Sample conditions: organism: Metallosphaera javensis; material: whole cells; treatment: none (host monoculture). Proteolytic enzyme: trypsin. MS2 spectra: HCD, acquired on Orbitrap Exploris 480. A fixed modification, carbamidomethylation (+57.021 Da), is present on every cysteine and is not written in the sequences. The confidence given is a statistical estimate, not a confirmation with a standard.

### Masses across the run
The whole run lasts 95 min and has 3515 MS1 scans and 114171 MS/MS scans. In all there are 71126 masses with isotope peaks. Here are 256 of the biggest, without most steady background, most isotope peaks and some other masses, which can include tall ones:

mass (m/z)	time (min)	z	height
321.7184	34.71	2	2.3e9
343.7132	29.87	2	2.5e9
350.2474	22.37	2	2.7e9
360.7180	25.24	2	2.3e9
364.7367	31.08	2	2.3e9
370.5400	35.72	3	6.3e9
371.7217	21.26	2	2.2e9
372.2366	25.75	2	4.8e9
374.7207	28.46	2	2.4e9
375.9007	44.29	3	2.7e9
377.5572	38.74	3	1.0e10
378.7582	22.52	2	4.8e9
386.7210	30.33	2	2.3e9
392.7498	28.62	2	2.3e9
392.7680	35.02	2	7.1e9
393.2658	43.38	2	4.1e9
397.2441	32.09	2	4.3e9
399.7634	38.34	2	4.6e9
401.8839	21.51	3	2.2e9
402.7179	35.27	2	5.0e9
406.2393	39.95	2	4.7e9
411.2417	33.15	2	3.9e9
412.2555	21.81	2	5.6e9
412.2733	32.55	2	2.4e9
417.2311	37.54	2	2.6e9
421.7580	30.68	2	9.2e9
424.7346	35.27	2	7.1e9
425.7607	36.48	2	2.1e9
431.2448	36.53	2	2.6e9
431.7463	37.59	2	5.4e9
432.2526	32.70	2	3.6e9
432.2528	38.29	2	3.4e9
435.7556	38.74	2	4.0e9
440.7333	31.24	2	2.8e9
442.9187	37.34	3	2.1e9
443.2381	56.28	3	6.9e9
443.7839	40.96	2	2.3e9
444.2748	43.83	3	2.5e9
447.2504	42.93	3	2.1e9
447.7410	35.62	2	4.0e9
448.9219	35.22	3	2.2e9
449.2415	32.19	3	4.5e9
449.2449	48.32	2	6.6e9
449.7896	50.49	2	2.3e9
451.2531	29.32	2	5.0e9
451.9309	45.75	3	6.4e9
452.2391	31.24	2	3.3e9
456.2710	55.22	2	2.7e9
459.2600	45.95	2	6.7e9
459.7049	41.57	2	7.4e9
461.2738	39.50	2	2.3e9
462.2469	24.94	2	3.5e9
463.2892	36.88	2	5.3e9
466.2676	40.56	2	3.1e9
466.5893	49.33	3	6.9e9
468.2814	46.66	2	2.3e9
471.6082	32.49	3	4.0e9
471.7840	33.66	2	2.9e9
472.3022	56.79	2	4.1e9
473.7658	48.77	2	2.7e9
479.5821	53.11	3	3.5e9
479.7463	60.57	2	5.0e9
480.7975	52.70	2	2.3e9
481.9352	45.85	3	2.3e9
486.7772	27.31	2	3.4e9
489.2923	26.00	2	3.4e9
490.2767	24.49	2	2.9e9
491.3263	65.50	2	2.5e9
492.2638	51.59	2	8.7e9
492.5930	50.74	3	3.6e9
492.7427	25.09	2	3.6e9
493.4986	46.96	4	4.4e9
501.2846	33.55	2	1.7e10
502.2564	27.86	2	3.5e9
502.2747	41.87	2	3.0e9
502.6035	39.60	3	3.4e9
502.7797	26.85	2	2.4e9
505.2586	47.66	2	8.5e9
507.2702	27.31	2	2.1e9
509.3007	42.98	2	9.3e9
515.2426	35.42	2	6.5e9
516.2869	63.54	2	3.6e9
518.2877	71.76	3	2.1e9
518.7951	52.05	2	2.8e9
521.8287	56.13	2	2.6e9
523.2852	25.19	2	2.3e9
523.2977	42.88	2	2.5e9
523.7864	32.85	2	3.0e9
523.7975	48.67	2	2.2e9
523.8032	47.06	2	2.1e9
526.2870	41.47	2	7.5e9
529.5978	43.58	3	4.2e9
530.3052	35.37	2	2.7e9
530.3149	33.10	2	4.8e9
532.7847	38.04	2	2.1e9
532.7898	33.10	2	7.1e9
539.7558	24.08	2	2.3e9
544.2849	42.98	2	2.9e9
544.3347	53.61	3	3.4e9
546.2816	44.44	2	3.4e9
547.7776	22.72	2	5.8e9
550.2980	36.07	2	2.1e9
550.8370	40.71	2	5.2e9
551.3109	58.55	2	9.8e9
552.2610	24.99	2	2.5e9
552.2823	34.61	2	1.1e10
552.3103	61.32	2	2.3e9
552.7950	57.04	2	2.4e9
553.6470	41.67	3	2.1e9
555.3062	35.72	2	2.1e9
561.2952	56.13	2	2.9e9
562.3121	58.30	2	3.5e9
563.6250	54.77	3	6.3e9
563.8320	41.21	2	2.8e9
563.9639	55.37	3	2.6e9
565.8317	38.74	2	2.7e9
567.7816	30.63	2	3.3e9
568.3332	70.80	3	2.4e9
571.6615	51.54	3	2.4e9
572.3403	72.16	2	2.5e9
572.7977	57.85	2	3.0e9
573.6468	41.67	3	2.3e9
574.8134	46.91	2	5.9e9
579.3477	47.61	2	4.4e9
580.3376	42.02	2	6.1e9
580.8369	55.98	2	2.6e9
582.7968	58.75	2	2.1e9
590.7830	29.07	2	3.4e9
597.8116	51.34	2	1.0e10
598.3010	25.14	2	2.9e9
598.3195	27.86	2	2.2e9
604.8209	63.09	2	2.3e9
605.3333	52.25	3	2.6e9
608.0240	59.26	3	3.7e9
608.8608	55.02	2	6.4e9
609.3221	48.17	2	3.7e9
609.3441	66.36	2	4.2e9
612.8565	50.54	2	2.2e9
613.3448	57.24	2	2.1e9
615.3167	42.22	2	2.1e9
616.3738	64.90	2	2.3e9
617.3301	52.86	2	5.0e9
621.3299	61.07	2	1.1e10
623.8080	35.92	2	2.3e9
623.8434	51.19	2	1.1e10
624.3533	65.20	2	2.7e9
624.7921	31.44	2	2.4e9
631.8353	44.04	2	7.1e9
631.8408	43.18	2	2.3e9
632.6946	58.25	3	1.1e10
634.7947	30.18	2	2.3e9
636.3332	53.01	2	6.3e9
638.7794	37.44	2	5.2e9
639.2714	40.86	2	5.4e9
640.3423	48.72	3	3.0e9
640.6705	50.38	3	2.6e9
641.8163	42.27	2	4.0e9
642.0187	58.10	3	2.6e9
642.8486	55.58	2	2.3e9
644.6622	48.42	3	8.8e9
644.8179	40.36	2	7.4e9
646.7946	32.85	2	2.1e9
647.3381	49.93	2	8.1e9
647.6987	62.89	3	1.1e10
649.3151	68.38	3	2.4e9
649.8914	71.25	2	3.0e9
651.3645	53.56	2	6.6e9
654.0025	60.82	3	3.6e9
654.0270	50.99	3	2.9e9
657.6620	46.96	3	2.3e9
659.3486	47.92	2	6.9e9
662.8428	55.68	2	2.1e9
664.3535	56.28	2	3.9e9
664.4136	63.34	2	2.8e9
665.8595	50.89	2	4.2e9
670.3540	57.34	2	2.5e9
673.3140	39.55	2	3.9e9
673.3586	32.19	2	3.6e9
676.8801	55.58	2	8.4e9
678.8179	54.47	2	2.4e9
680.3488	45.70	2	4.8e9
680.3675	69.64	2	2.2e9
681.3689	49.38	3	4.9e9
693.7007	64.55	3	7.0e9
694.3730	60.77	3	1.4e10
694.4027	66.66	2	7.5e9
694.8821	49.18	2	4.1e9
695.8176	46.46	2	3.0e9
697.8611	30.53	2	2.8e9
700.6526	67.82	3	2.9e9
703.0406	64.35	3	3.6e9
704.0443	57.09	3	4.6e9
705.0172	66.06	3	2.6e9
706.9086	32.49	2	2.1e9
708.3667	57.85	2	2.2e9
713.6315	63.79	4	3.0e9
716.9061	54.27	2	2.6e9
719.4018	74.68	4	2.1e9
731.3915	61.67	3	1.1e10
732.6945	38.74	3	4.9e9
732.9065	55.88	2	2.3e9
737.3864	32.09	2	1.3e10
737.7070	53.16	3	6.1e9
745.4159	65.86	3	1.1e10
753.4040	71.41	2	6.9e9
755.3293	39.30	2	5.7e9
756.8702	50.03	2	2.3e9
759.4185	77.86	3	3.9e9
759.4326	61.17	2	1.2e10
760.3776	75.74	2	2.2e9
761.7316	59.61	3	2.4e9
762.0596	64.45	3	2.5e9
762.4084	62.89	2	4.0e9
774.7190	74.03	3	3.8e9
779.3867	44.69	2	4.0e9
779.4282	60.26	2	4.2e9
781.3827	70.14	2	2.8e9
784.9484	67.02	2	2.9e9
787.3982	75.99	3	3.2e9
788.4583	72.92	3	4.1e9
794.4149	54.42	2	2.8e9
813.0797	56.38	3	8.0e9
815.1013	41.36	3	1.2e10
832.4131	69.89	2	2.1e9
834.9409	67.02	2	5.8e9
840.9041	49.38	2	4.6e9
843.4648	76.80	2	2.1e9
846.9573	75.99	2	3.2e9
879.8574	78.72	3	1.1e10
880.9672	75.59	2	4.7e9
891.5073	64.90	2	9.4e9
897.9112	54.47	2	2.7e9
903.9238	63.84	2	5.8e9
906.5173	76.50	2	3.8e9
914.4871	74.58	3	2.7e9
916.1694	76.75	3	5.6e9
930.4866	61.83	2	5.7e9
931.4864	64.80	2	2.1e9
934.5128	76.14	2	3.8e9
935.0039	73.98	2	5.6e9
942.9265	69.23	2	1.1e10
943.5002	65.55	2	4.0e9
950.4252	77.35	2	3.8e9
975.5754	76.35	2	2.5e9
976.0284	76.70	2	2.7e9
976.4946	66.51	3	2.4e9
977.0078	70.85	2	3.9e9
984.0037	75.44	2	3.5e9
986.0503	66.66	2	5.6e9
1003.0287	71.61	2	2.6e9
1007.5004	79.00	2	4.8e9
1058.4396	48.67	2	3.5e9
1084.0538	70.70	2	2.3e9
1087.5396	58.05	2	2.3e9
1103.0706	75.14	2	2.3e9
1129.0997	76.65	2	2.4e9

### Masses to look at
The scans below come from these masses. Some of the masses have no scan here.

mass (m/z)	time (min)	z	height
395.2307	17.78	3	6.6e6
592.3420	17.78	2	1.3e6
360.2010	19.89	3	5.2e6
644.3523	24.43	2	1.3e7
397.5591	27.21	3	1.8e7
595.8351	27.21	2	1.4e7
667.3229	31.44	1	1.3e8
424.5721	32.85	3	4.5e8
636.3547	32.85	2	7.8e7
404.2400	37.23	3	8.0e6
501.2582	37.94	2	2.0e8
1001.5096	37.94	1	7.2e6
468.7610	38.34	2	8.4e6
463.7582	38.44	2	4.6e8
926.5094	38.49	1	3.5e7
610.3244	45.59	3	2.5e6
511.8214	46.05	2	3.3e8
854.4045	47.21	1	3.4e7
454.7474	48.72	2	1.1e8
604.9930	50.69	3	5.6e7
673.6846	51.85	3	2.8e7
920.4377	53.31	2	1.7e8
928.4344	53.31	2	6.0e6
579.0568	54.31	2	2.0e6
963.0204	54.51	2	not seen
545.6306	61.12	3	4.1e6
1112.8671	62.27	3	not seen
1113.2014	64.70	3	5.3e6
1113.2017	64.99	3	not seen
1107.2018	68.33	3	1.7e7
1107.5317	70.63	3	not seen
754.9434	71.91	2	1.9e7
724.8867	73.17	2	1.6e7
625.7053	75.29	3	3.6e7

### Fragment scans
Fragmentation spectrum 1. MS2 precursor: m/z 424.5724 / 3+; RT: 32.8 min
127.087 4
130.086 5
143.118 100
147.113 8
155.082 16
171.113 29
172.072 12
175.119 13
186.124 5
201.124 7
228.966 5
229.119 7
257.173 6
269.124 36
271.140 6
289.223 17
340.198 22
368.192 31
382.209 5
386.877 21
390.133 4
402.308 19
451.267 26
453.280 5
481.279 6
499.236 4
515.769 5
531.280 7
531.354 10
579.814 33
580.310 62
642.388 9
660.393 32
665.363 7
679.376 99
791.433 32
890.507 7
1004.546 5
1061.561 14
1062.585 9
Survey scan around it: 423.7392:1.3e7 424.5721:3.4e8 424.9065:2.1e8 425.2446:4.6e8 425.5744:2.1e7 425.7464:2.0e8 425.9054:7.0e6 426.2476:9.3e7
Peptide candidates: {"IPGNVMEEIK(me)K": "fairly confident"}
Peak identities: 269.124 = internal-PGN | 579.814 = y10^2 | 791.433 = y6 | 660.393 = y5 | 368.192 = internal-PGNV | 386.877 = y10^3 | 402.308 = y3 | 289.223 = y2 | 1061.561 = y9 | 531.354 = y4 | 642.388 = y5-H2O | 147.113 = y1 | 531.280 = y9^2 | 890.507 = y7 | 481.279 = b5 | 257.173 = y4-H2O^2 | 271.140 = internal-GNV | 1004.546 = y8 | 382.209 = b4 | 130.086 = y1-NH3 | 453.280 = a5 | 390.133 = internal-MEE | 499.236 = internal-PGNVM

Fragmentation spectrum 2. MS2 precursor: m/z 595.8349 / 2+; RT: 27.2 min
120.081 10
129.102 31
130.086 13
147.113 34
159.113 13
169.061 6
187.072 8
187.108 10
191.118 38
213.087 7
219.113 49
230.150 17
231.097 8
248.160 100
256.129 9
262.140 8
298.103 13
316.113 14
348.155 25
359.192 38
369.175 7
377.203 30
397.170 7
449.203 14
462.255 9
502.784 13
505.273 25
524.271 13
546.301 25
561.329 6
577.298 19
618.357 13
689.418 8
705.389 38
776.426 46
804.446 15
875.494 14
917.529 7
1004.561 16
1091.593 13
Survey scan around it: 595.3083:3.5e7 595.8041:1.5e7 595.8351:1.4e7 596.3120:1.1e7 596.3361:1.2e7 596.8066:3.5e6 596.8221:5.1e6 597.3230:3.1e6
Peptide candidates: {"VSSLDKVSLDK": "confident"}
Peak identities: 147.113 = y1 | 129.102 = y1-H2O | 546.301 = y10^2 | 1004.561 = y9 | 804.446 = y7 | 130.086 = y1-NH3 | 502.784 = y9^2 | 159.113 = a2 | 1091.593 = y10 | 187.108 = b2 | 256.129 = b3-H2O | 462.255 = y4 | 262.140 = y2 | 689.418 = y6 | 917.529 = y8 | 561.329 = y5

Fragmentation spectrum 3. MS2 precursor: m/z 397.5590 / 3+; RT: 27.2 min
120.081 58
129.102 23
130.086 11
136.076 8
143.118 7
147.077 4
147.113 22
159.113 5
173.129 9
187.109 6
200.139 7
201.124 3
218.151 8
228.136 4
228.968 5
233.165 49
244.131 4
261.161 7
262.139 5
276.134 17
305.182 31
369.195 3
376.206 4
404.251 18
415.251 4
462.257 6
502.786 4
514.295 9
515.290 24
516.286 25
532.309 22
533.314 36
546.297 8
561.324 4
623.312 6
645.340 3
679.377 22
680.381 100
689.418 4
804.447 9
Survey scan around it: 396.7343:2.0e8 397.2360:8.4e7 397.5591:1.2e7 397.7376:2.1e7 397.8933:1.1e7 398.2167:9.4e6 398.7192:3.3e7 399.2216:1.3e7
Same neutral mass as scan 2, at another charge and at about the same time. Shared peaks include scan 2's y1, y2, y4, y5, y6, y7, y9^2 and y10^2.
Peptide candidates: {"VSSLDKVSLDK": "fairly confident"}
Peak identities: 129.102 = y1-H2O | 147.113 = y1 | 130.086 = y1-NH3 | 804.447 = y7 | 546.297 = y10^2 | 462.257 = y4 | 187.109 = b2 | 159.113 = a2 | 262.139 = y2 | 244.131 = y2-H2O | 502.786 = y9^2 | 561.324 = y5 | 689.418 = y6

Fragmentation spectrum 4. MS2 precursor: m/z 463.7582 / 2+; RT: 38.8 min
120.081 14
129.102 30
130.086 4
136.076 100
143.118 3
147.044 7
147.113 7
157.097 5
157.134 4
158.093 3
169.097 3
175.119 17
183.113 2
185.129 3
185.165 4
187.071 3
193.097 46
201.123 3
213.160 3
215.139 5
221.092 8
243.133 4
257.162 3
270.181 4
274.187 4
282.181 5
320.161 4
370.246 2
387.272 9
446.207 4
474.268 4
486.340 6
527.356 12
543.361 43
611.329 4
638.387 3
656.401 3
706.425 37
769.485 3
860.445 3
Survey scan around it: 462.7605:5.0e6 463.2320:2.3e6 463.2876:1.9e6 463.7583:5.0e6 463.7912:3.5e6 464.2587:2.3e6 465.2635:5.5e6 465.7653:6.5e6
Peptide candidates: {"GYYGVLVR": "confident"}
Peak identities: 136.076 = Y immonium | 193.097 = a2 | 543.361 = y5 | 706.425 = y6 | 175.119 = y1 | 387.272 = y3 | 221.092 = b2 | 486.340 = y4 | 185.165 = internal-VL-CO | 320.161 = internal-YGV | 274.187 = y2 | 257.162 = y2-NH3 | 158.093 = y1-NH3 | 213.160 = internal-VL | 370.246 = y3-NH3
Probable co-eluting peptide: GVIEPALVK (2+, m/z 463.29): 147.113 = y1 | 157.097 = b2 | 270.181 = b3 | 527.356 = y5 | 656.401 = y6 | 769.485 = y7

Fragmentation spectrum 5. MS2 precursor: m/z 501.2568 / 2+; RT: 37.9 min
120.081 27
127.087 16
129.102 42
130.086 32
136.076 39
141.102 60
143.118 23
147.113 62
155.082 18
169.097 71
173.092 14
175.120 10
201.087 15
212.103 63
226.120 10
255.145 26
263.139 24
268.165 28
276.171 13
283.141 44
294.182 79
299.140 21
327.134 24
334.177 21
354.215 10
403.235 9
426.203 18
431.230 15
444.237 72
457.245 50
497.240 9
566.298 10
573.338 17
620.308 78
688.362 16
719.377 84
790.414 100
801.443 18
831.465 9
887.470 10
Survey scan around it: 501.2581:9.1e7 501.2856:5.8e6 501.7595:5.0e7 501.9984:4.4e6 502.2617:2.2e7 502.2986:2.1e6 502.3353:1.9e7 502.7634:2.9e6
Peptide candidates: {"GGPAVYYFK": "confident"}
Peak identities: 790.414 = y6 | 719.377 = y5 | 294.182 = y2 | 620.308 = y4 | 444.237 = y7^2 | 169.097 = internal-PA | 212.103 = b3 | 147.113 = y1 | 141.102 = internal-PA-CO | 457.245 = y3 | 283.141 = b4 | 129.102 = y1-H2O | 136.076 = Y immonium | 130.086 = y1-NH3 | 268.165 = internal-PAV | 120.081 = F immonium | 255.145 = a4 | 327.134 = internal-YY | 263.139 = internal-VY | 299.140 = internal-YY-CO | 334.177 = internal-AVY | 426.203 = internal-VYY | 155.082 = internal-GP | 127.087 = internal-GP-CO | 431.230 = internal-PAVY | 276.171 = y2-H2O | 887.470 = y7 | 226.120 = internal-GPA | 497.240 = internal-AVYY

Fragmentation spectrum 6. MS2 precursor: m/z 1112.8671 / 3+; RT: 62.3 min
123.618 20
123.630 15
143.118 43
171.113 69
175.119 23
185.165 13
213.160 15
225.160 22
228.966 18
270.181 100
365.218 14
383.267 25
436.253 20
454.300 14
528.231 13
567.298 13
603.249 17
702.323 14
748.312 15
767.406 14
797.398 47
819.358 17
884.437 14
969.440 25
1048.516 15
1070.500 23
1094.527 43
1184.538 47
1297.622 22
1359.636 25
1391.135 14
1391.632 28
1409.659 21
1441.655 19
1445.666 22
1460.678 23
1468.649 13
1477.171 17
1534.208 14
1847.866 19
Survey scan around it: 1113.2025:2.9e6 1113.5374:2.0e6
Peptide candidates: {"AVVLATGGMGM(ox)LYAHTTNAYINTGDGYSMALR isolated at M+1": "tentative", "AVVLATGGM(ox)GMLYAHTTNAYINTGDGYSMALR isolated at M+1": "tentative"}
The doubt is over which residue is modified.
Peak identities (top candidate): 270.181 = b3 | 171.113 = b2 | 797.398 = y7 | 1184.538 = y11 | 143.118 = a2 | 1391.632 = y26^2 iso1 | 383.267 = b4 | 969.440 = y9 | 175.119 = y1 | 1070.500 = y10 | 1460.678 = y13 | 1297.622 = y12 | 1409.659 = y27-CH4SO^2 | 1847.866 = y17 | 1441.655 = y27^2 | 1477.171 = y28^2 | 213.160 = internal-VL | 1391.135 = y26^2 | 454.300 = b5 | 1468.649 = y28-NH3^2 | 185.165 = internal-VL-CO

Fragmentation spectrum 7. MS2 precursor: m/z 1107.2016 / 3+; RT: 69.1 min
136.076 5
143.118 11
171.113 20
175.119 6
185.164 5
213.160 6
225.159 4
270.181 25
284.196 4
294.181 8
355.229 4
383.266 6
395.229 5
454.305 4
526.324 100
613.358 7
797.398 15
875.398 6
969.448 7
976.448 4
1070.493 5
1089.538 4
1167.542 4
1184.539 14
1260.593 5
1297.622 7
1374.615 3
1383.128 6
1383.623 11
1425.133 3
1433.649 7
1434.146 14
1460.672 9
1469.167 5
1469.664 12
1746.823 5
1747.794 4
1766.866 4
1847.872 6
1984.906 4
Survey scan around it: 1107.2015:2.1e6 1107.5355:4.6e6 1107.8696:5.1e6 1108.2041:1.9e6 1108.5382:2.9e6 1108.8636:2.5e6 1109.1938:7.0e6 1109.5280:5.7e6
Peptide candidates: {"AVVLATGGMGMLYAHTTNAYINTGDGYSMALR": "confident"}
Peak identities: 270.181 = b3 | 171.113 = b2 | 797.398 = y7 | 1434.146 = y27^2 iso1 | 1184.539 = y11 | 1469.664 = y28^2 iso1 | 143.118 = a2 | 1383.623 = y26^2 iso1 | 1460.672 = y13 | 1297.622 = y12 | 1433.649 = y27^2 | 969.448 = y9 | 383.266 = b4 | 175.119 = y1 | 1847.872 = y17 | 1383.128 = y26^2 | 213.160 = internal-VL | 1070.493 = y10 | 136.076 = Y immonium | 1469.167 = y28^2 | 185.164 = internal-VL-CO | 1260.593 = y23^2 | 1746.823 = y16 | 1984.906 = y18 | 284.196 = internal-VLA | 454.305 = b5 | 1374.615 = y26-NH3^2 | 1425.133 = y27-NH3^2

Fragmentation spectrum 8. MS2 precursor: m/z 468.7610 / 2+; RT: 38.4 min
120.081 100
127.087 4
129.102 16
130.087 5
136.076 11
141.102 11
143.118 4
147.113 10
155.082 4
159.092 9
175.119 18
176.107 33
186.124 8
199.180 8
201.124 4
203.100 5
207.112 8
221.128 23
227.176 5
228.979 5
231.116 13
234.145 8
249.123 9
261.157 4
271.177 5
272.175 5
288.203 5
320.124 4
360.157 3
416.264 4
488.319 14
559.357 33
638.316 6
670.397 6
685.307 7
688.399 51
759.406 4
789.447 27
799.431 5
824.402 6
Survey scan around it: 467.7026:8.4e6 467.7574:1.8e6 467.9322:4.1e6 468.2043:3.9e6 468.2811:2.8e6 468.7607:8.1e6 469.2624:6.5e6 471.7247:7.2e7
Peptide candidates: {"FTEASLLR": "confident"}
Peak identities: 120.081 = F immonium | 688.399 = y6 | 559.357 = y5 | 789.447 = y7 | 221.128 = a2 | 175.119 = y1 | 488.319 = y4 | 231.116 = b2-H2O | 249.123 = b2 | 199.180 = internal-LL-CO | 288.203 = y2 | 271.177 = y2-NH3 | 227.176 = internal-LL | 201.124 = internal-SL | 360.157 = b3-H2O

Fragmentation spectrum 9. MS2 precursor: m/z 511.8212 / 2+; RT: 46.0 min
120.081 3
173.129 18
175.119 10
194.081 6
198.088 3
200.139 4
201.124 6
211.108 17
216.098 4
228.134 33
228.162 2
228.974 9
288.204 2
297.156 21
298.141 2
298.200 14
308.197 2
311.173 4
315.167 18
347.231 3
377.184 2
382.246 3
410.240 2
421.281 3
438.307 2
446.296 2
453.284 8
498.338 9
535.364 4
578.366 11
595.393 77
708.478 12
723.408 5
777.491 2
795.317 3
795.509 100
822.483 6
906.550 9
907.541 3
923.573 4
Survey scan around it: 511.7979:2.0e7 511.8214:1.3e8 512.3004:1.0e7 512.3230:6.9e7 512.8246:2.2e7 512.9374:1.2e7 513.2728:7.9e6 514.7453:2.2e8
Peptide candidates: {"VQSLPPILR": "confident"}
Peak identities: 795.509 = y7 | 595.393 = y5 | 228.134 = b2 | 297.156 = b3-H2O | 315.167 = b3 | 173.129 = internal-SL-CO | 211.108 = b2-NH3 | 298.200 = y5^2 | 708.478 = y6 | 578.366 = y5-NH3 | 175.119 = y1 | 498.338 = y4 | 453.284 = y8-H2O^2 | 201.124 = internal-SL | 216.098 = internal-QS | 923.573 = y8 | 200.139 = a2 | 198.088 = internal-QS-H2O | 421.281 = internal-LPPI | 308.197 = internal-LPP | 410.240 = b4-H2O | 777.491 = y7-H2O | 288.204 = y2 | 298.141 = b3-NH3

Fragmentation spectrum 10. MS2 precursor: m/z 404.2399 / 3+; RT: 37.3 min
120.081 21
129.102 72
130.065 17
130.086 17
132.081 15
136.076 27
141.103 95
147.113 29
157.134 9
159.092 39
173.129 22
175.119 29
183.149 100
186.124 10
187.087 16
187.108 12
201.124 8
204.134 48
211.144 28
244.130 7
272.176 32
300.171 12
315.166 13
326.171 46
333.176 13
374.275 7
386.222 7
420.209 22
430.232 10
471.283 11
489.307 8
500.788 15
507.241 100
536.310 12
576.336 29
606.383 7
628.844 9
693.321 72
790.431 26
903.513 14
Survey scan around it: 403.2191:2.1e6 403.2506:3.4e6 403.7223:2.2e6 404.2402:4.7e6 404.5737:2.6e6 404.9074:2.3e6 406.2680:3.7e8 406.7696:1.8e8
Peptide candidates: {"PLPLDVSDKVK": "confident"}
Peak identities: 183.149 = a2 | 129.102 = y1-H2O | 326.171 = internal-PLD | 576.336 = y5 | 147.113 = y1 | 211.144 = b2 | 790.431 = y7 | 130.086 = y1-NH3 | 500.788 = y9^2 | 903.513 = y8 | 536.310 = b5 | 430.232 = internal-VSDK | 489.307 = y4 | 374.275 = y3

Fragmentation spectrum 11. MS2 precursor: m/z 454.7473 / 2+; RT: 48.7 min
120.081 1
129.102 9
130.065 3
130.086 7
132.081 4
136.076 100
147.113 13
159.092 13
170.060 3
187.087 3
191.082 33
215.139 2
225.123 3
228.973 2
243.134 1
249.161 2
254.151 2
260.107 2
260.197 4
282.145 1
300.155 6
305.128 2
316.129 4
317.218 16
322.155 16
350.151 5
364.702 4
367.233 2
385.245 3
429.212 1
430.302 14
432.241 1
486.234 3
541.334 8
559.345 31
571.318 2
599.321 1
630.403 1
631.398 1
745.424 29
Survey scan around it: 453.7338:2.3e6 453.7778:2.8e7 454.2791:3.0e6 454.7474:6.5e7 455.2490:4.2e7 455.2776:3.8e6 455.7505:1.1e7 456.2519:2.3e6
Peptide candidates: unidentified

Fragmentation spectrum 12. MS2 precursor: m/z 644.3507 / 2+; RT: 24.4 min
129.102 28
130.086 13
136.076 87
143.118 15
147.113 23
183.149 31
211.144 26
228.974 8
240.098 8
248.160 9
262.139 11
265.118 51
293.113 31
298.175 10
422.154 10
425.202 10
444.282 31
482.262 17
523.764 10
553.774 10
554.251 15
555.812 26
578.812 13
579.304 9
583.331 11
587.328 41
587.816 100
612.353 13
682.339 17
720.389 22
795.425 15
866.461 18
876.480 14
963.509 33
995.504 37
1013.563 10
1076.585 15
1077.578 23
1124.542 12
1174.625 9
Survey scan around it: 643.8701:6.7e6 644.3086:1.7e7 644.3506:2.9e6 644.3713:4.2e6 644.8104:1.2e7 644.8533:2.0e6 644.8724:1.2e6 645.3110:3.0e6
Peptide candidates: {"IPGNVM(ox)EEIK(me)K": "doubtful", "IPGNVM(ox)EE(me)IKK": "doubtful", "IPGNVM(ox)E(me)EIKK": "doubtful"}
The doubt is over which residue is modified.
Peak identities (top candidate): 587.816 = y10^2 | 183.149 = a2 | 129.102 = y1-H2O | 555.812 = y10-CH4SO^2 | 211.144 = b2 | 1077.578 = y9 | 147.113 = y1 | 578.812 = y10-H2O^2 | 130.086 = y1-NH3 | 1174.625 = y10 | 579.304 = y10-NH3^2

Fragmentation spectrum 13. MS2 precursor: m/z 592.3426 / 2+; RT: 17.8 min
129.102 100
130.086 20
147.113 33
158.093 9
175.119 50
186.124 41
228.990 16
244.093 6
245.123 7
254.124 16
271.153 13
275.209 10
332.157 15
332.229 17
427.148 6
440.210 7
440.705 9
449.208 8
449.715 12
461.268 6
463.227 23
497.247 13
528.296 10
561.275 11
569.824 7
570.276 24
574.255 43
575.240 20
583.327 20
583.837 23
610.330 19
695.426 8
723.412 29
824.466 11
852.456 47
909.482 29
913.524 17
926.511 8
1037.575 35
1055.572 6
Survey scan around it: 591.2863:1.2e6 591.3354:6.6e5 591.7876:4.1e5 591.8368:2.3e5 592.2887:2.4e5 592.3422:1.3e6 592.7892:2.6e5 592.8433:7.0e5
Peptide candidates: {"NRPELLEGKK": "confident"}
Peak identities: 129.102 = y1-H2O | 852.456 = b7 | 186.124 = internal-GK | 1037.575 = b9 | 147.113 = y1 | 723.412 = b6 | 909.482 = b8 | 583.837 = p-NH3^2 | 130.086 = y1-NH3 | 610.330 = b5 | 332.229 = y3 | 913.524 = y8 | 254.124 = b2-NH3 | 497.247 = b4 | 271.153 = b2 | 824.466 = a7 | 275.209 = y2 | 461.268 = y4

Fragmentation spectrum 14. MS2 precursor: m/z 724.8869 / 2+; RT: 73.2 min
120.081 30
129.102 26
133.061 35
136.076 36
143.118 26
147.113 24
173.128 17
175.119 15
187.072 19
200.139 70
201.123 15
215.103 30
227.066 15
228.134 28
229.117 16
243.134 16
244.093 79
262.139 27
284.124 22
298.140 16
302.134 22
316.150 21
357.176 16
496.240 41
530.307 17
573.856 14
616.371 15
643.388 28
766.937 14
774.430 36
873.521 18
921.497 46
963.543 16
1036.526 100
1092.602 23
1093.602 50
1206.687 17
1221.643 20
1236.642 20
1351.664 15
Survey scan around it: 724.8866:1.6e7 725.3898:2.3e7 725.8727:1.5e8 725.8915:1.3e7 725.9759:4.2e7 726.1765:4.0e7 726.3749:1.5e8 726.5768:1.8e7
Peptide candidates: {"NLEESFIK(me)LVGEG": "doubtful"}
Peak identities: 244.093 = y3-H2O | 200.139 = a2 | 120.081 = F immonium | 228.134 = b2 | 1092.602 = y10 | 1221.643 = y11 | 187.072 = y2-H2O | 357.176 = b3 | 963.543 = y9 | 616.371 = y6

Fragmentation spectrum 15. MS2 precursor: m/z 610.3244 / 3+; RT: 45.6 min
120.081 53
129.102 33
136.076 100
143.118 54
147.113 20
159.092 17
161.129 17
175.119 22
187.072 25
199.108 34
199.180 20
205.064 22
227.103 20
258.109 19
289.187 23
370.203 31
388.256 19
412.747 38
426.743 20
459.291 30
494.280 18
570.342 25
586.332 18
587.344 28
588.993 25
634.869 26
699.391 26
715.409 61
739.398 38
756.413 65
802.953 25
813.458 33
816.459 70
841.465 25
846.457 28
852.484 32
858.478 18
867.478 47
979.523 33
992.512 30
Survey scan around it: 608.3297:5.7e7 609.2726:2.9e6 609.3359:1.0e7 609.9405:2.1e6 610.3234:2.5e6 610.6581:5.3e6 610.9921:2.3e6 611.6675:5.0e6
Peptide candidates: {"M(ox)GLNEELAK(me)QVLNSPR": "leaning", "M(ox)GLNEE(me)LAKQVLNSPR": "doubtful"}
The doubt is over which residue is modified.
Peak identities (top candidate): 756.413 = y13^2 | 813.458 = y7 | 634.869 = y11^2 | 699.391 = y12^2 | 841.465 = y15^2 | 588.993 = p-CH4SO^3 | 175.119 = y1 | 205.064 = b2 | 586.332 = y5

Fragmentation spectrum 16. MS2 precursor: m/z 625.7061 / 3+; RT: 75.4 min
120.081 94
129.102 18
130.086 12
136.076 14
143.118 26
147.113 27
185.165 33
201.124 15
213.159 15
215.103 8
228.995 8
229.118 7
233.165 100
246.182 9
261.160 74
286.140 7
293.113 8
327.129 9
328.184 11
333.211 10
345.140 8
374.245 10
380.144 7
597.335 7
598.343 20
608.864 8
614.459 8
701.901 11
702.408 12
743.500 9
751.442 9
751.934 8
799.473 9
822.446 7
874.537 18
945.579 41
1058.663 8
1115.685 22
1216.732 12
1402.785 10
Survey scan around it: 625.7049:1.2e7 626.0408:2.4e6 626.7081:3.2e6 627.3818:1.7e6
Peptide candidates: {"IFLVDATGIAMELK(me)LVK": "fairly confident"}
Peak identities: 233.165 = a2 | 120.081 = F immonium | 261.160 = b2 | 945.579 = y8 | 185.165 = internal-LV-CO | 147.113 = y1 | 1115.685 = y10 | 874.537 = y7 | 129.102 = y1-H2O | 213.159 = internal-LV | 702.408 = y13^2 iso1 | 1216.732 = y11 | 130.086 = y1-NH3 | 328.184 = internal-LVD | 701.901 = y13^2 | 374.245 = b3 | 1402.785 = y13 | 751.442 = y14^2 | 799.473 = y15-NH3^2 | 743.500 = y6 | 246.182 = y2 | 1058.663 = y9 | 345.140 = internal-DATG | 215.103 = internal-VD | 614.459 = y5 | 608.864 = y11^2 | 286.140 = internal-VDA

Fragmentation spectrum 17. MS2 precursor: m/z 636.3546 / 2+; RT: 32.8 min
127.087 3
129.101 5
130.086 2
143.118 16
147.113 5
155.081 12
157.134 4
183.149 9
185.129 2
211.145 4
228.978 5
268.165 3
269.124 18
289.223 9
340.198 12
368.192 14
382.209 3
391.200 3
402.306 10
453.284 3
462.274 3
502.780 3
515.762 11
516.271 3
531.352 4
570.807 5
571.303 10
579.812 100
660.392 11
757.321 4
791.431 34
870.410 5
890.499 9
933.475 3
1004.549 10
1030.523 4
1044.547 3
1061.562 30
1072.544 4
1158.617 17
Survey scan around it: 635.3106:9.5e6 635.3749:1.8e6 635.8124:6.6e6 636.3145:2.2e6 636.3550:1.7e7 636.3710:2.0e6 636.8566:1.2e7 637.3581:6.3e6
The same neutral mass as scan 1, at another charge and at about the same time. Recurring here: that scan's y3, y4, y5, y6, y7, y8, y9 and y10^2.
Peptide candidates: {"IPGNVMEEIK(me)K": "fairly confident"}
Peak identities: 579.812 = y10^2 | 791.431 = y6 | 1061.562 = y9 | 269.124 = internal-PGN | 1158.617 = y10 | 368.192 = internal-PGNV | 155.081 = internal-PG | 660.392 = y5 | 1004.549 = y8 | 402.306 = y3 | 571.303 = y10-NH3^2 | 183.149 = a2 | 890.499 = y7 | 289.223 = y2 | 570.807 = y10-H2O^2 | 129.101 = y1-H2O | 870.410 = b8 | 147.113 = y1 | 531.352 = y4 | 211.145 = b2 | 502.780 = y8^2 | 1044.547 = y9-NH3 | 127.087 = internal-PG-CO | 382.209 = b4 | 268.165 = b3 | 130.086 = y1-NH3

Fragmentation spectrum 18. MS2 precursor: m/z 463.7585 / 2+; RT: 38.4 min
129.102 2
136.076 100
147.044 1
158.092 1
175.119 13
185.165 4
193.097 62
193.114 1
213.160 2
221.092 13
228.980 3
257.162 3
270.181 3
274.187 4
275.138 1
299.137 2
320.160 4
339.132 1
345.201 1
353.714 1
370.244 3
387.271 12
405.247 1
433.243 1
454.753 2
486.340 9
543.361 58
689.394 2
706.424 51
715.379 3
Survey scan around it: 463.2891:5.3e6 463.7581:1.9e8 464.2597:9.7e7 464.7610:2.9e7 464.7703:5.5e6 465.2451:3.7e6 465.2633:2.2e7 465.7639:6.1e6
Same precursor as scan 4 and at about the same time. Shared peaks include that scan's b2, y1, y2, y3, y4, y5 and y6.
Peptide candidates: {"GYYGVLVR": "confident"}
Peak identities: 136.076 = Y immonium | 193.097 = a2 | 543.361 = y5 | 706.424 = y6 | 175.119 = y1 | 221.092 = b2 | 387.271 = y3 | 486.340 = y4 | 274.187 = y2 | 320.160 = internal-YGV | 185.165 = internal-VL-CO | 257.162 = y2-NH3 | 270.181 = internal-GVL | 370.244 = y3-NH3 | 213.160 = internal-VL | 454.753 = p-H2O^2 | 689.394 = y6-NH3 | 353.714 = y6^2 | 433.243 = internal-YGVL | 345.201 = y6-NH3^2 | 158.092 = y1-NH3

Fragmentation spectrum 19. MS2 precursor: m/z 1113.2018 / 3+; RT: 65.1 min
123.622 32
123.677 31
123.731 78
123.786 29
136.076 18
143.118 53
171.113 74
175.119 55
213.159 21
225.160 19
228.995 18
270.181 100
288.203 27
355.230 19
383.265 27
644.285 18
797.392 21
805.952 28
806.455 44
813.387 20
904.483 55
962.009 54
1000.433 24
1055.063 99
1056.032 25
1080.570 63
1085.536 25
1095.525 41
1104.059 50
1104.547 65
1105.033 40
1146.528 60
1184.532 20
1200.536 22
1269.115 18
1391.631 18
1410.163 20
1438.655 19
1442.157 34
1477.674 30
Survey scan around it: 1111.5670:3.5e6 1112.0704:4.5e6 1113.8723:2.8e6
Peptide candidates: {"AVVLATGGMGM(ox)LYAHTTNAYINTGDGYSMALR isolated at M+2": "doubtful", "AVVLATGGM(ox)GMLYAHTTNAYINTGDGYSMALR isolated at M+2": "doubtful", "AVVLATGGMGMLYAHTTNAYINTGDGYSM(ox)ALR isolated at M+2": "doubtful"}
The doubt is over which residue is modified.
Peak identities (top candidate): 270.181 = b3 | 171.113 = b2 | 175.119 = y1 | 143.118 = a2 | 383.265 = b4 | 288.203 = y2 | 797.392 = y7 | 1184.532 = y11 | 136.076 = Y immonium

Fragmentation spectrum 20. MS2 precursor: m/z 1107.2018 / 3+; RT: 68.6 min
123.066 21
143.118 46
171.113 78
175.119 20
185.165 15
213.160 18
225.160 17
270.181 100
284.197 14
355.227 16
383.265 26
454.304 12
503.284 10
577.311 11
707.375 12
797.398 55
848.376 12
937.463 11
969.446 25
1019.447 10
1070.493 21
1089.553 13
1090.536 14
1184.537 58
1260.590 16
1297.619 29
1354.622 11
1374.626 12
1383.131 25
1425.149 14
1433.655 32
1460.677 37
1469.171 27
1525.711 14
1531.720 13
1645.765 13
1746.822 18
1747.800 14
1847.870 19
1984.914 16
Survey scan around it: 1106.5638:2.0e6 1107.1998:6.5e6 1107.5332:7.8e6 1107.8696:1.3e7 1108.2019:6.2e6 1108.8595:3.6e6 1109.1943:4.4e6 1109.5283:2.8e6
Same precursor as scan 7 and at about the same time. Shared peaks include that scan's y13, y16, y17, y18, y23^2, y26^2, y27^2 and y28^2.
Peptide candidates: {"AVVLATGGMGMLYAHTTNAYINTGDGYSMALR": "confident"}
Peak identities: 270.181 = b3 | 171.113 = b2 | 1184.537 = y11 | 797.398 = y7 | 143.118 = a2 | 1460.677 = y13 | 1433.655 = y27^2 | 1297.619 = y12 | 1469.171 = y28^2 | 383.265 = b4 | 1383.131 = y26^2 | 969.446 = y9 | 1070.493 = y10 | 175.119 = y1 | 1847.870 = y17 | 213.160 = internal-VL | 1746.822 = y16 | 1984.914 = y18 | 1260.590 = y23^2 | 185.165 = internal-VL-CO | 1525.711 = y29^2 | 1425.149 = y27-NH3^2 | 284.197 = internal-VLA | 1531.720 = y14 | 1645.765 = y15 | 454.304 = b5 | 1374.626 = y26-NH3^2 | 1354.622 = y25^2 | 577.311 = y5

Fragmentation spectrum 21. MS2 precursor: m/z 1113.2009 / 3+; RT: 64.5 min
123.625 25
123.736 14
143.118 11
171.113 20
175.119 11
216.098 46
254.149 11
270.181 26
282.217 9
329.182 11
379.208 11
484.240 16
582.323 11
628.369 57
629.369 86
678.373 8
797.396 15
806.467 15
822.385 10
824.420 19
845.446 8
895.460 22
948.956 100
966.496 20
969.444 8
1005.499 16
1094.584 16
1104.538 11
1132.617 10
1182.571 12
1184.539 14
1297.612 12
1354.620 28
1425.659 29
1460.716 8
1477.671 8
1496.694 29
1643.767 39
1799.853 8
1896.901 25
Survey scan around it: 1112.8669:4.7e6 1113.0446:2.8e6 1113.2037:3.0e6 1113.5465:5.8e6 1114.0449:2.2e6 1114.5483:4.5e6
Peptide candidates: {"AVVLATGGMGM(ox)LYAHTTNAYINTGDGYSMALR isolated at M+2": "doubtful", "AVVLATGGM(ox)GMLYAHTTNAYINTGDGYSMALR isolated at M+2": "doubtful"}
The doubt is over which residue is modified.
Peak identities (top candidate): 270.181 = b3 | 171.113 = b2 | 797.396 = y7 | 1184.539 = y11 | 1297.612 = y12 | 175.119 = y1 | 143.118 = a2 | 969.444 = y9

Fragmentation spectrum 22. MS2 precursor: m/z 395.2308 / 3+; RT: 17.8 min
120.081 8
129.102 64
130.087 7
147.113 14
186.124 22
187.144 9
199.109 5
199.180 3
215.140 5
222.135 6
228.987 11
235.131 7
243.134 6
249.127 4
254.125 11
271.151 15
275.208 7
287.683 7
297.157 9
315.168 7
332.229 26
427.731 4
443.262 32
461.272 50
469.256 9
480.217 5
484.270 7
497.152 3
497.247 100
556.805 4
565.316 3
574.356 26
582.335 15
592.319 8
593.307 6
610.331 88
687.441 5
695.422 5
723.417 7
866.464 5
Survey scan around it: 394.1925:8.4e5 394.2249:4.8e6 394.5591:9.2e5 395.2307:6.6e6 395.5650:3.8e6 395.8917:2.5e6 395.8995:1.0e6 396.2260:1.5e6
Same neutral mass as scan 13, in a different charge state and at about the same time. Shared peaks include that scan's b2, b4, b5, b6, y1, y2, y3 and y4.
Peptide candidates: {"NRPELLEGKK": "confident"}
Peak identities: 497.247 = b4 | 610.331 = b5 | 129.102 = y1-H2O | 461.272 = y4 | 443.262 = y4-H2O | 574.356 = y5 | 332.229 = y3 | 186.124 = internal-GK | 582.335 = a5 | 271.151 = b2 | 147.113 = y1 | 254.125 = b2-NH3 | 469.256 = a4 | 297.157 = b5-NH3^2 | 592.319 = b5-H2O | 287.683 = y5^2 | 130.087 = y1-NH3 | 315.168 = internal-EGK | 275.208 = y2 | 723.417 = b6 | 222.135 = y4-H2O^2 | 593.307 = b5-NH3 | 243.134 = internal-EL | 480.217 = b4-NH3 | 215.140 = internal-EL-CO | 695.422 = a6 | 687.441 = y6 | 249.127 = b4^2

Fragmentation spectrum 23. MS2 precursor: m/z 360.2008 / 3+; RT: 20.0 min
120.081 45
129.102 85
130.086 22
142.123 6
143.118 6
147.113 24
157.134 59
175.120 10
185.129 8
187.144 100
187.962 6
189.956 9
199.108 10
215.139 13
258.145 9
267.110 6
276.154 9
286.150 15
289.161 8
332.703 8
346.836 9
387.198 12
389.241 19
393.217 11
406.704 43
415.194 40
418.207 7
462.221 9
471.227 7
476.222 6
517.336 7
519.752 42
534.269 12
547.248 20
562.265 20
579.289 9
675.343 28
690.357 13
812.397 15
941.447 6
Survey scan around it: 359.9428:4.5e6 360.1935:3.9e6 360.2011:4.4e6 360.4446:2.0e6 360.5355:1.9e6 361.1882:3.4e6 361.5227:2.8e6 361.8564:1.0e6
Peptide candidates: {"REEFKLEK": "confident"}
Peak identities: 129.102 = y1-H2O | 120.081 = F immonium | 415.194 = b3 | 147.113 = y1 | 130.086 = y1-NH3 | 562.265 = b4 | 389.241 = y3 | 286.150 = b2 | 690.357 = b5 | 534.269 = a4 | 387.198 = a3 | 393.217 = b6-H2O^2 | 258.145 = y2-H2O | 276.154 = y2 | 332.703 = y5^2 | 517.336 = y4

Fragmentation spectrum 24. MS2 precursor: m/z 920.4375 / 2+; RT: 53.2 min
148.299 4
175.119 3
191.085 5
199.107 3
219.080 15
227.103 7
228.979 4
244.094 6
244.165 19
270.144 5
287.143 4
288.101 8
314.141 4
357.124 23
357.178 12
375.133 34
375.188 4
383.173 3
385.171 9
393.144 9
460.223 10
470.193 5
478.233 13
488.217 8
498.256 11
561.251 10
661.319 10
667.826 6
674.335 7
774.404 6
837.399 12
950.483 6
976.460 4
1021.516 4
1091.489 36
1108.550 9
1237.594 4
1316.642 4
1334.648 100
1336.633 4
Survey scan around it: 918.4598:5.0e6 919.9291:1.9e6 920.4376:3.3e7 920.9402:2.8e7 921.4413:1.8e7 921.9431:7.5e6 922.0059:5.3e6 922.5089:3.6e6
Peptide candidates: {"MSSSIPESAIYLSDDPK": "confident"}
Peak identities: 1334.648 = y12 | 375.133 = b4-H2O | 244.165 = y2 | 219.080 = b2 | 837.399 = y7 | 498.256 = internal-PESAI | 661.319 = internal-PESAIY | 561.251 = y5 | 393.144 = b4 | 385.171 = internal-PESA | 1108.550 = y10 | 288.101 = b3-H2O | 488.217 = b5-H2O | 674.335 = y6 | 227.103 = internal-PE | 667.826 = y12^2 | 950.483 = y8 | 191.085 = a2 | 1237.594 = y11 | 1316.642 = y12-H2O | 1021.516 = y9 | 375.188 = internal-SSSI | 199.107 = internal-PE-CO

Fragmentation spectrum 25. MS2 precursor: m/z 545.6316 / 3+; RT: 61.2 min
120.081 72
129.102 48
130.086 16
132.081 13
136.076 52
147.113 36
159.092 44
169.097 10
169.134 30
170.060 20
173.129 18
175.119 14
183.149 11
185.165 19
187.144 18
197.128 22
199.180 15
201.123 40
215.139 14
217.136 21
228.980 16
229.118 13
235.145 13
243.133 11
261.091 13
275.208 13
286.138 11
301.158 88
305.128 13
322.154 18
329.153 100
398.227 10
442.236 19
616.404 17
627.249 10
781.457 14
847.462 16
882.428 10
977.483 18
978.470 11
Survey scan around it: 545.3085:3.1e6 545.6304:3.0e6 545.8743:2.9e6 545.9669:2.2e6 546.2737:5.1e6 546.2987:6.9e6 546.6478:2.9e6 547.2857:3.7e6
Peptide candidates: {"WYVDLDNIQ(deam)IVKK": "leaning"}
Peak identities: 136.076 = Y immonium | 129.102 = y1-H2O | 159.092 = W immonium | 147.113 = y1 | 322.154 = a2 | 616.404 = y5 | 130.086 = y1-NH3 | 275.208 = y2

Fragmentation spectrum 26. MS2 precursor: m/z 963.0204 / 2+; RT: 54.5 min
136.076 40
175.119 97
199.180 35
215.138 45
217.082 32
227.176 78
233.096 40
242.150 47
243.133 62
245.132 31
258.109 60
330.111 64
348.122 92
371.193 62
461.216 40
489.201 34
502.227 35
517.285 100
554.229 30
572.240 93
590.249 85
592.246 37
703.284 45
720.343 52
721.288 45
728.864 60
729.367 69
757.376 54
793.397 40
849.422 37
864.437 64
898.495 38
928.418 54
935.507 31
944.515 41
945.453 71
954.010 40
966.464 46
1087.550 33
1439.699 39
Peptide candidates: no peptide assigned

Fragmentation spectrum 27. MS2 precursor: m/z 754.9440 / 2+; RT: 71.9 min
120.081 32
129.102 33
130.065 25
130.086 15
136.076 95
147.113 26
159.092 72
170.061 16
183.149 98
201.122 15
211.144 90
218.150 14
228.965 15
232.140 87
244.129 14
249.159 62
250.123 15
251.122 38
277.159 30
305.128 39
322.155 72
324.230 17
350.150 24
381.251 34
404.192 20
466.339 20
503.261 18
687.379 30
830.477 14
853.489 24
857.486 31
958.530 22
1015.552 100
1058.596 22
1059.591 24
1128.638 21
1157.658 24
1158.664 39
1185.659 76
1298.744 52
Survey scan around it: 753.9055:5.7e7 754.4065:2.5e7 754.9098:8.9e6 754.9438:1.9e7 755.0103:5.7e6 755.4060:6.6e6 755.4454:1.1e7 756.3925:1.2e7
Peptide candidates: {"PLLGLGTGIAIVGDGR": "confident"}
Peak identities: 1015.552 = y11 | 183.149 = a2 | 211.144 = b2 | 232.140 = y2 | 1185.659 = y13 | 1298.744 = y14 | 381.251 = b4 | 857.486 = y9 | 687.379 = y7 | 958.530 = y10 | 1128.638 = y12 | 404.192 = y4 | 503.261 = y5 | 324.230 = b3

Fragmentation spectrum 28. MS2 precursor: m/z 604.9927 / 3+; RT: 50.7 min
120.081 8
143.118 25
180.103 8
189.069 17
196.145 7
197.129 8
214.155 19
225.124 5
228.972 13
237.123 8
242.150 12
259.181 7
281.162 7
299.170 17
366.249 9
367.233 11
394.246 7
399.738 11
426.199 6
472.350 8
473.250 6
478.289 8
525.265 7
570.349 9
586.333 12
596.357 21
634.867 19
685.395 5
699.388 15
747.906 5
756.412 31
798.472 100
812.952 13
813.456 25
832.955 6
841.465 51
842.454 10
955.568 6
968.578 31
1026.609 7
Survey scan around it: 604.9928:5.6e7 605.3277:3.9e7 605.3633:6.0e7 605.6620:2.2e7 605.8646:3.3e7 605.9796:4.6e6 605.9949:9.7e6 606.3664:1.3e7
Peptide candidates: {"MGLNEELAK(me)QVLNSPR": "fairly confident"}
Peak identities: 841.465 = y15^2 | 756.412 = y13^2 | 813.456 = y7 | 634.867 = y11^2 | 214.155 = internal-AK(me) | 189.069 = b2 | 699.388 = y12^2 | 812.952 = y14^2 | 586.333 = y5 | 570.349 = y10^2 | 180.103 = y3^2 | 237.123 = y4^2 | 478.289 = y8^2 | 1026.609 = y9 | 955.568 = y8 | 832.955 = y15-NH3^2 | 473.250 = y4 | 685.395 = y6 | 747.906 = y13-NH3^2

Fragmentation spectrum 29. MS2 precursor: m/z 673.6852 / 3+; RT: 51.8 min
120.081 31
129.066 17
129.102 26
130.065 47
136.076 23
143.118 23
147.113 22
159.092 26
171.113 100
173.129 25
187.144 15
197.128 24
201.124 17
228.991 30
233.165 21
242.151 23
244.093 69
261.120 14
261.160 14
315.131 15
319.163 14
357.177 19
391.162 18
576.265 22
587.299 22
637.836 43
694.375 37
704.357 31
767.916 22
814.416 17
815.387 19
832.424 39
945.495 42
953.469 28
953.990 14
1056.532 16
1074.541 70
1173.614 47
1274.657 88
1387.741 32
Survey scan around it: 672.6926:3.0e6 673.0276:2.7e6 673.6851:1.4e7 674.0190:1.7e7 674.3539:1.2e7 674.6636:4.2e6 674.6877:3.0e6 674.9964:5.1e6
Peptide candidates: {"LGADQFITVEIQKQEGDK": "confident"}
Peak identities: 171.113 = b2 | 1274.657 = y11 | 1074.541 = b10 | 244.093 = internal-DQ | 1173.614 = y10 | 637.836 = y11^2 | 945.495 = b9 | 832.424 = y7 | 694.375 = y12^2 | 1387.741 = y12 | 704.357 = y6 | 120.081 = F immonium | 953.469 = y17^2 | 129.102 = y1-H2O | 173.129 = internal-TV-CO | 143.118 = a2 | 242.151 = b3 | 767.916 = y13^2 | 147.113 = y1 | 576.265 = y5 | 587.299 = y10^2 | 233.165 = internal-FI-CO | 815.387 = y7-NH3 | 357.177 = b4 | 391.162 = internal-DQF | 201.124 = internal-TV | 814.416 = y7-H2O | 129.066 = internal-GA | 1056.532 = b10-H2O | 315.131 = internal-ADQ | 319.163 = y3 | 261.160 = internal-FI

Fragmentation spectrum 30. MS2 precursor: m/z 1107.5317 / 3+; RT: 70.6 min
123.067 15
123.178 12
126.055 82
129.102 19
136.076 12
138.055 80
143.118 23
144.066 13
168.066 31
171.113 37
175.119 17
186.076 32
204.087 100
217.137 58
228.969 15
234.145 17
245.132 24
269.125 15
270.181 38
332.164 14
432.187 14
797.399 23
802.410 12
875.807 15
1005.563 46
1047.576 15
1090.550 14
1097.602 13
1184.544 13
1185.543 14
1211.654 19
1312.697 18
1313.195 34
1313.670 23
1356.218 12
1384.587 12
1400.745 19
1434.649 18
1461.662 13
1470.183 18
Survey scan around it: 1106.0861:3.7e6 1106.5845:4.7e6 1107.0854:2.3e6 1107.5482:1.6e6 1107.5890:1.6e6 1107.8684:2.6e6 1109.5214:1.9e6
Peptide candidates: {"AVVLATGGMGMLYAHTTN(deam)AYINTGDGYSMALR": "doubtful", "AVVLATGGMGMLYAHTTNAYINTGDGYSMALR isolated at M+1": "doubtful", "AVVLATGGMGMLYAHTTNAYIN(deam)TGDGYSMALR": "doubtful"}
Peak identities (top candidate): 270.181 = b3 | 171.113 = b2 | 143.118 = a2 | 797.399 = y7 | 175.119 = y1 | 1185.543 = y11 iso1 | 1184.544 = y11 | 136.076 = Y immonium

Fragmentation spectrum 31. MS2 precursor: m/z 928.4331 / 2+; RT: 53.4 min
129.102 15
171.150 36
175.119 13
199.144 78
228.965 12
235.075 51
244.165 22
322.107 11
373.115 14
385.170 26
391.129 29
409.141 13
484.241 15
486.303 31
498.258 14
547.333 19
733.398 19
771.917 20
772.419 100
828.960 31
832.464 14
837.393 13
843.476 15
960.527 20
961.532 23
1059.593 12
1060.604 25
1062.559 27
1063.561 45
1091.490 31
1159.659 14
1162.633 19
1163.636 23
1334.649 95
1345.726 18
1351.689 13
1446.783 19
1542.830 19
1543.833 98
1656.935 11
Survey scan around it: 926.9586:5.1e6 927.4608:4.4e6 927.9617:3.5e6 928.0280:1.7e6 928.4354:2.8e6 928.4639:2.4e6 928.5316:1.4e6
Relative to scan 24, this peptide measures about 15.99 Da heavier. The peaks in common include scan 24's y2, y7 and y12. Shifted by that mass: scan 24's b2 to 235.075, b4 to 409.141.
Peptide candidates: {"M(ox)SSSIPESAIYLSDDPK": "fairly confident"}
Peak identities: 1334.649 = y12 | 235.075 = b2 | 391.129 = b4-H2O | 385.170 = internal-PESA | 244.165 = y2 | 129.102 = y1-H2O | 498.258 = internal-PESAI | 837.393 = y7 | 409.141 = b4 | 322.107 = b3
Probable co-eluting peptide: VVLPTGEVVQVGEPFRK (2+, m/z 927.53): 199.144 = b2 | 547.333 = y4 | 733.398 = y6 | 832.464 = y7 | 960.527 = y8 | 1059.593 = y9 | 1542.830 = y14

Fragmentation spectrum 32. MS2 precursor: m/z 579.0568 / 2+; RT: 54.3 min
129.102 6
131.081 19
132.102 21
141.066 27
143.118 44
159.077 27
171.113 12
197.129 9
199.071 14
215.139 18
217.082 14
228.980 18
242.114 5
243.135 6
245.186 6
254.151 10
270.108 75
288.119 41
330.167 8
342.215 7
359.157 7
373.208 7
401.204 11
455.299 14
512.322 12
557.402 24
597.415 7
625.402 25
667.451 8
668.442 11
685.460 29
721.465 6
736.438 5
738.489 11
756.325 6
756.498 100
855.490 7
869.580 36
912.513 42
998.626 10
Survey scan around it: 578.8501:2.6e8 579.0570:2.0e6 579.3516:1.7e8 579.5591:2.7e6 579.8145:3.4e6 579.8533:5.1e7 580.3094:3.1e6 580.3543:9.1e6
Peptide candidates: unidentified

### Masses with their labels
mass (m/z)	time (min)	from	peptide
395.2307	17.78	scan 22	NRPELLEGKK
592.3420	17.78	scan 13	NRPELLEGKK
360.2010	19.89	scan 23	REEFKLEK
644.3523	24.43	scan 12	IPGNVM(ox)EEIK(me)K (only a guess)
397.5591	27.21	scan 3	VSSLDKVSLDK
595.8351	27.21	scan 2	VSSLDKVSLDK
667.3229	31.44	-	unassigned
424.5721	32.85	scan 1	IPGNVMEEIK(me)K
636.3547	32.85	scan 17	IPGNVMEEIK(me)K
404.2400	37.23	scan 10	PLPLDVSDKVK
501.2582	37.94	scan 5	GGPAVYYFK
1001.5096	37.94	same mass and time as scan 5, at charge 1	GGPAVYYFK
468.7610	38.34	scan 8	FTEASLLR
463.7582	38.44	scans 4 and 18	GYYGVLVR
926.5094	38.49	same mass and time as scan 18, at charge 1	GYYGVLVR
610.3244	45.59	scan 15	M(ox)GLNEELAK(me)QVLNSPR (site uncertain)
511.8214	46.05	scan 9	VQSLPPILR
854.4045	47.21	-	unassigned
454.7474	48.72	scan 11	unassigned
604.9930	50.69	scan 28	MGLNEELAK(me)QVLNSPR
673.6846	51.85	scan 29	LGADQFITVEIQKQEGDK
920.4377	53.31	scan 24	MSSSIPESAIYLSDDPK
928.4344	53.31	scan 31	M(ox)SSSIPESAIYLSDDPK
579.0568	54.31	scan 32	unassigned
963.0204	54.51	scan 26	unassigned
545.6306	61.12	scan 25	WYVDLDNIQ(deam)IVKK (uncertain)
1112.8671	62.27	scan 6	AVVLATGGMGM(ox)LYAHTTNAYINTGDGYSMALR isolated at M+1 (site uncertain)
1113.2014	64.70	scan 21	AVVLATGGMGM(ox)LYAHTTNAYINTGDGYSMALR isolated at M+2 (only a guess)
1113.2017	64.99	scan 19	AVVLATGGMGM(ox)LYAHTTNAYINTGDGYSMALR isolated at M+2 (only a guess)
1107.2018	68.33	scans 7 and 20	AVVLATGGMGMLYAHTTNAYINTGDGYSMALR
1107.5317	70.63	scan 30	AVVLATGGMGMLYAHTTN(deam)AYINTGDGYSMALR (only a guess)
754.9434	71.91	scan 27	PLLGLGTGIAIVGDGR
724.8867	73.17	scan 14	NLEESFIK(me)LVGEG (only a guess)
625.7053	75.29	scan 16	IFLVDATGIAMELK(me)LVK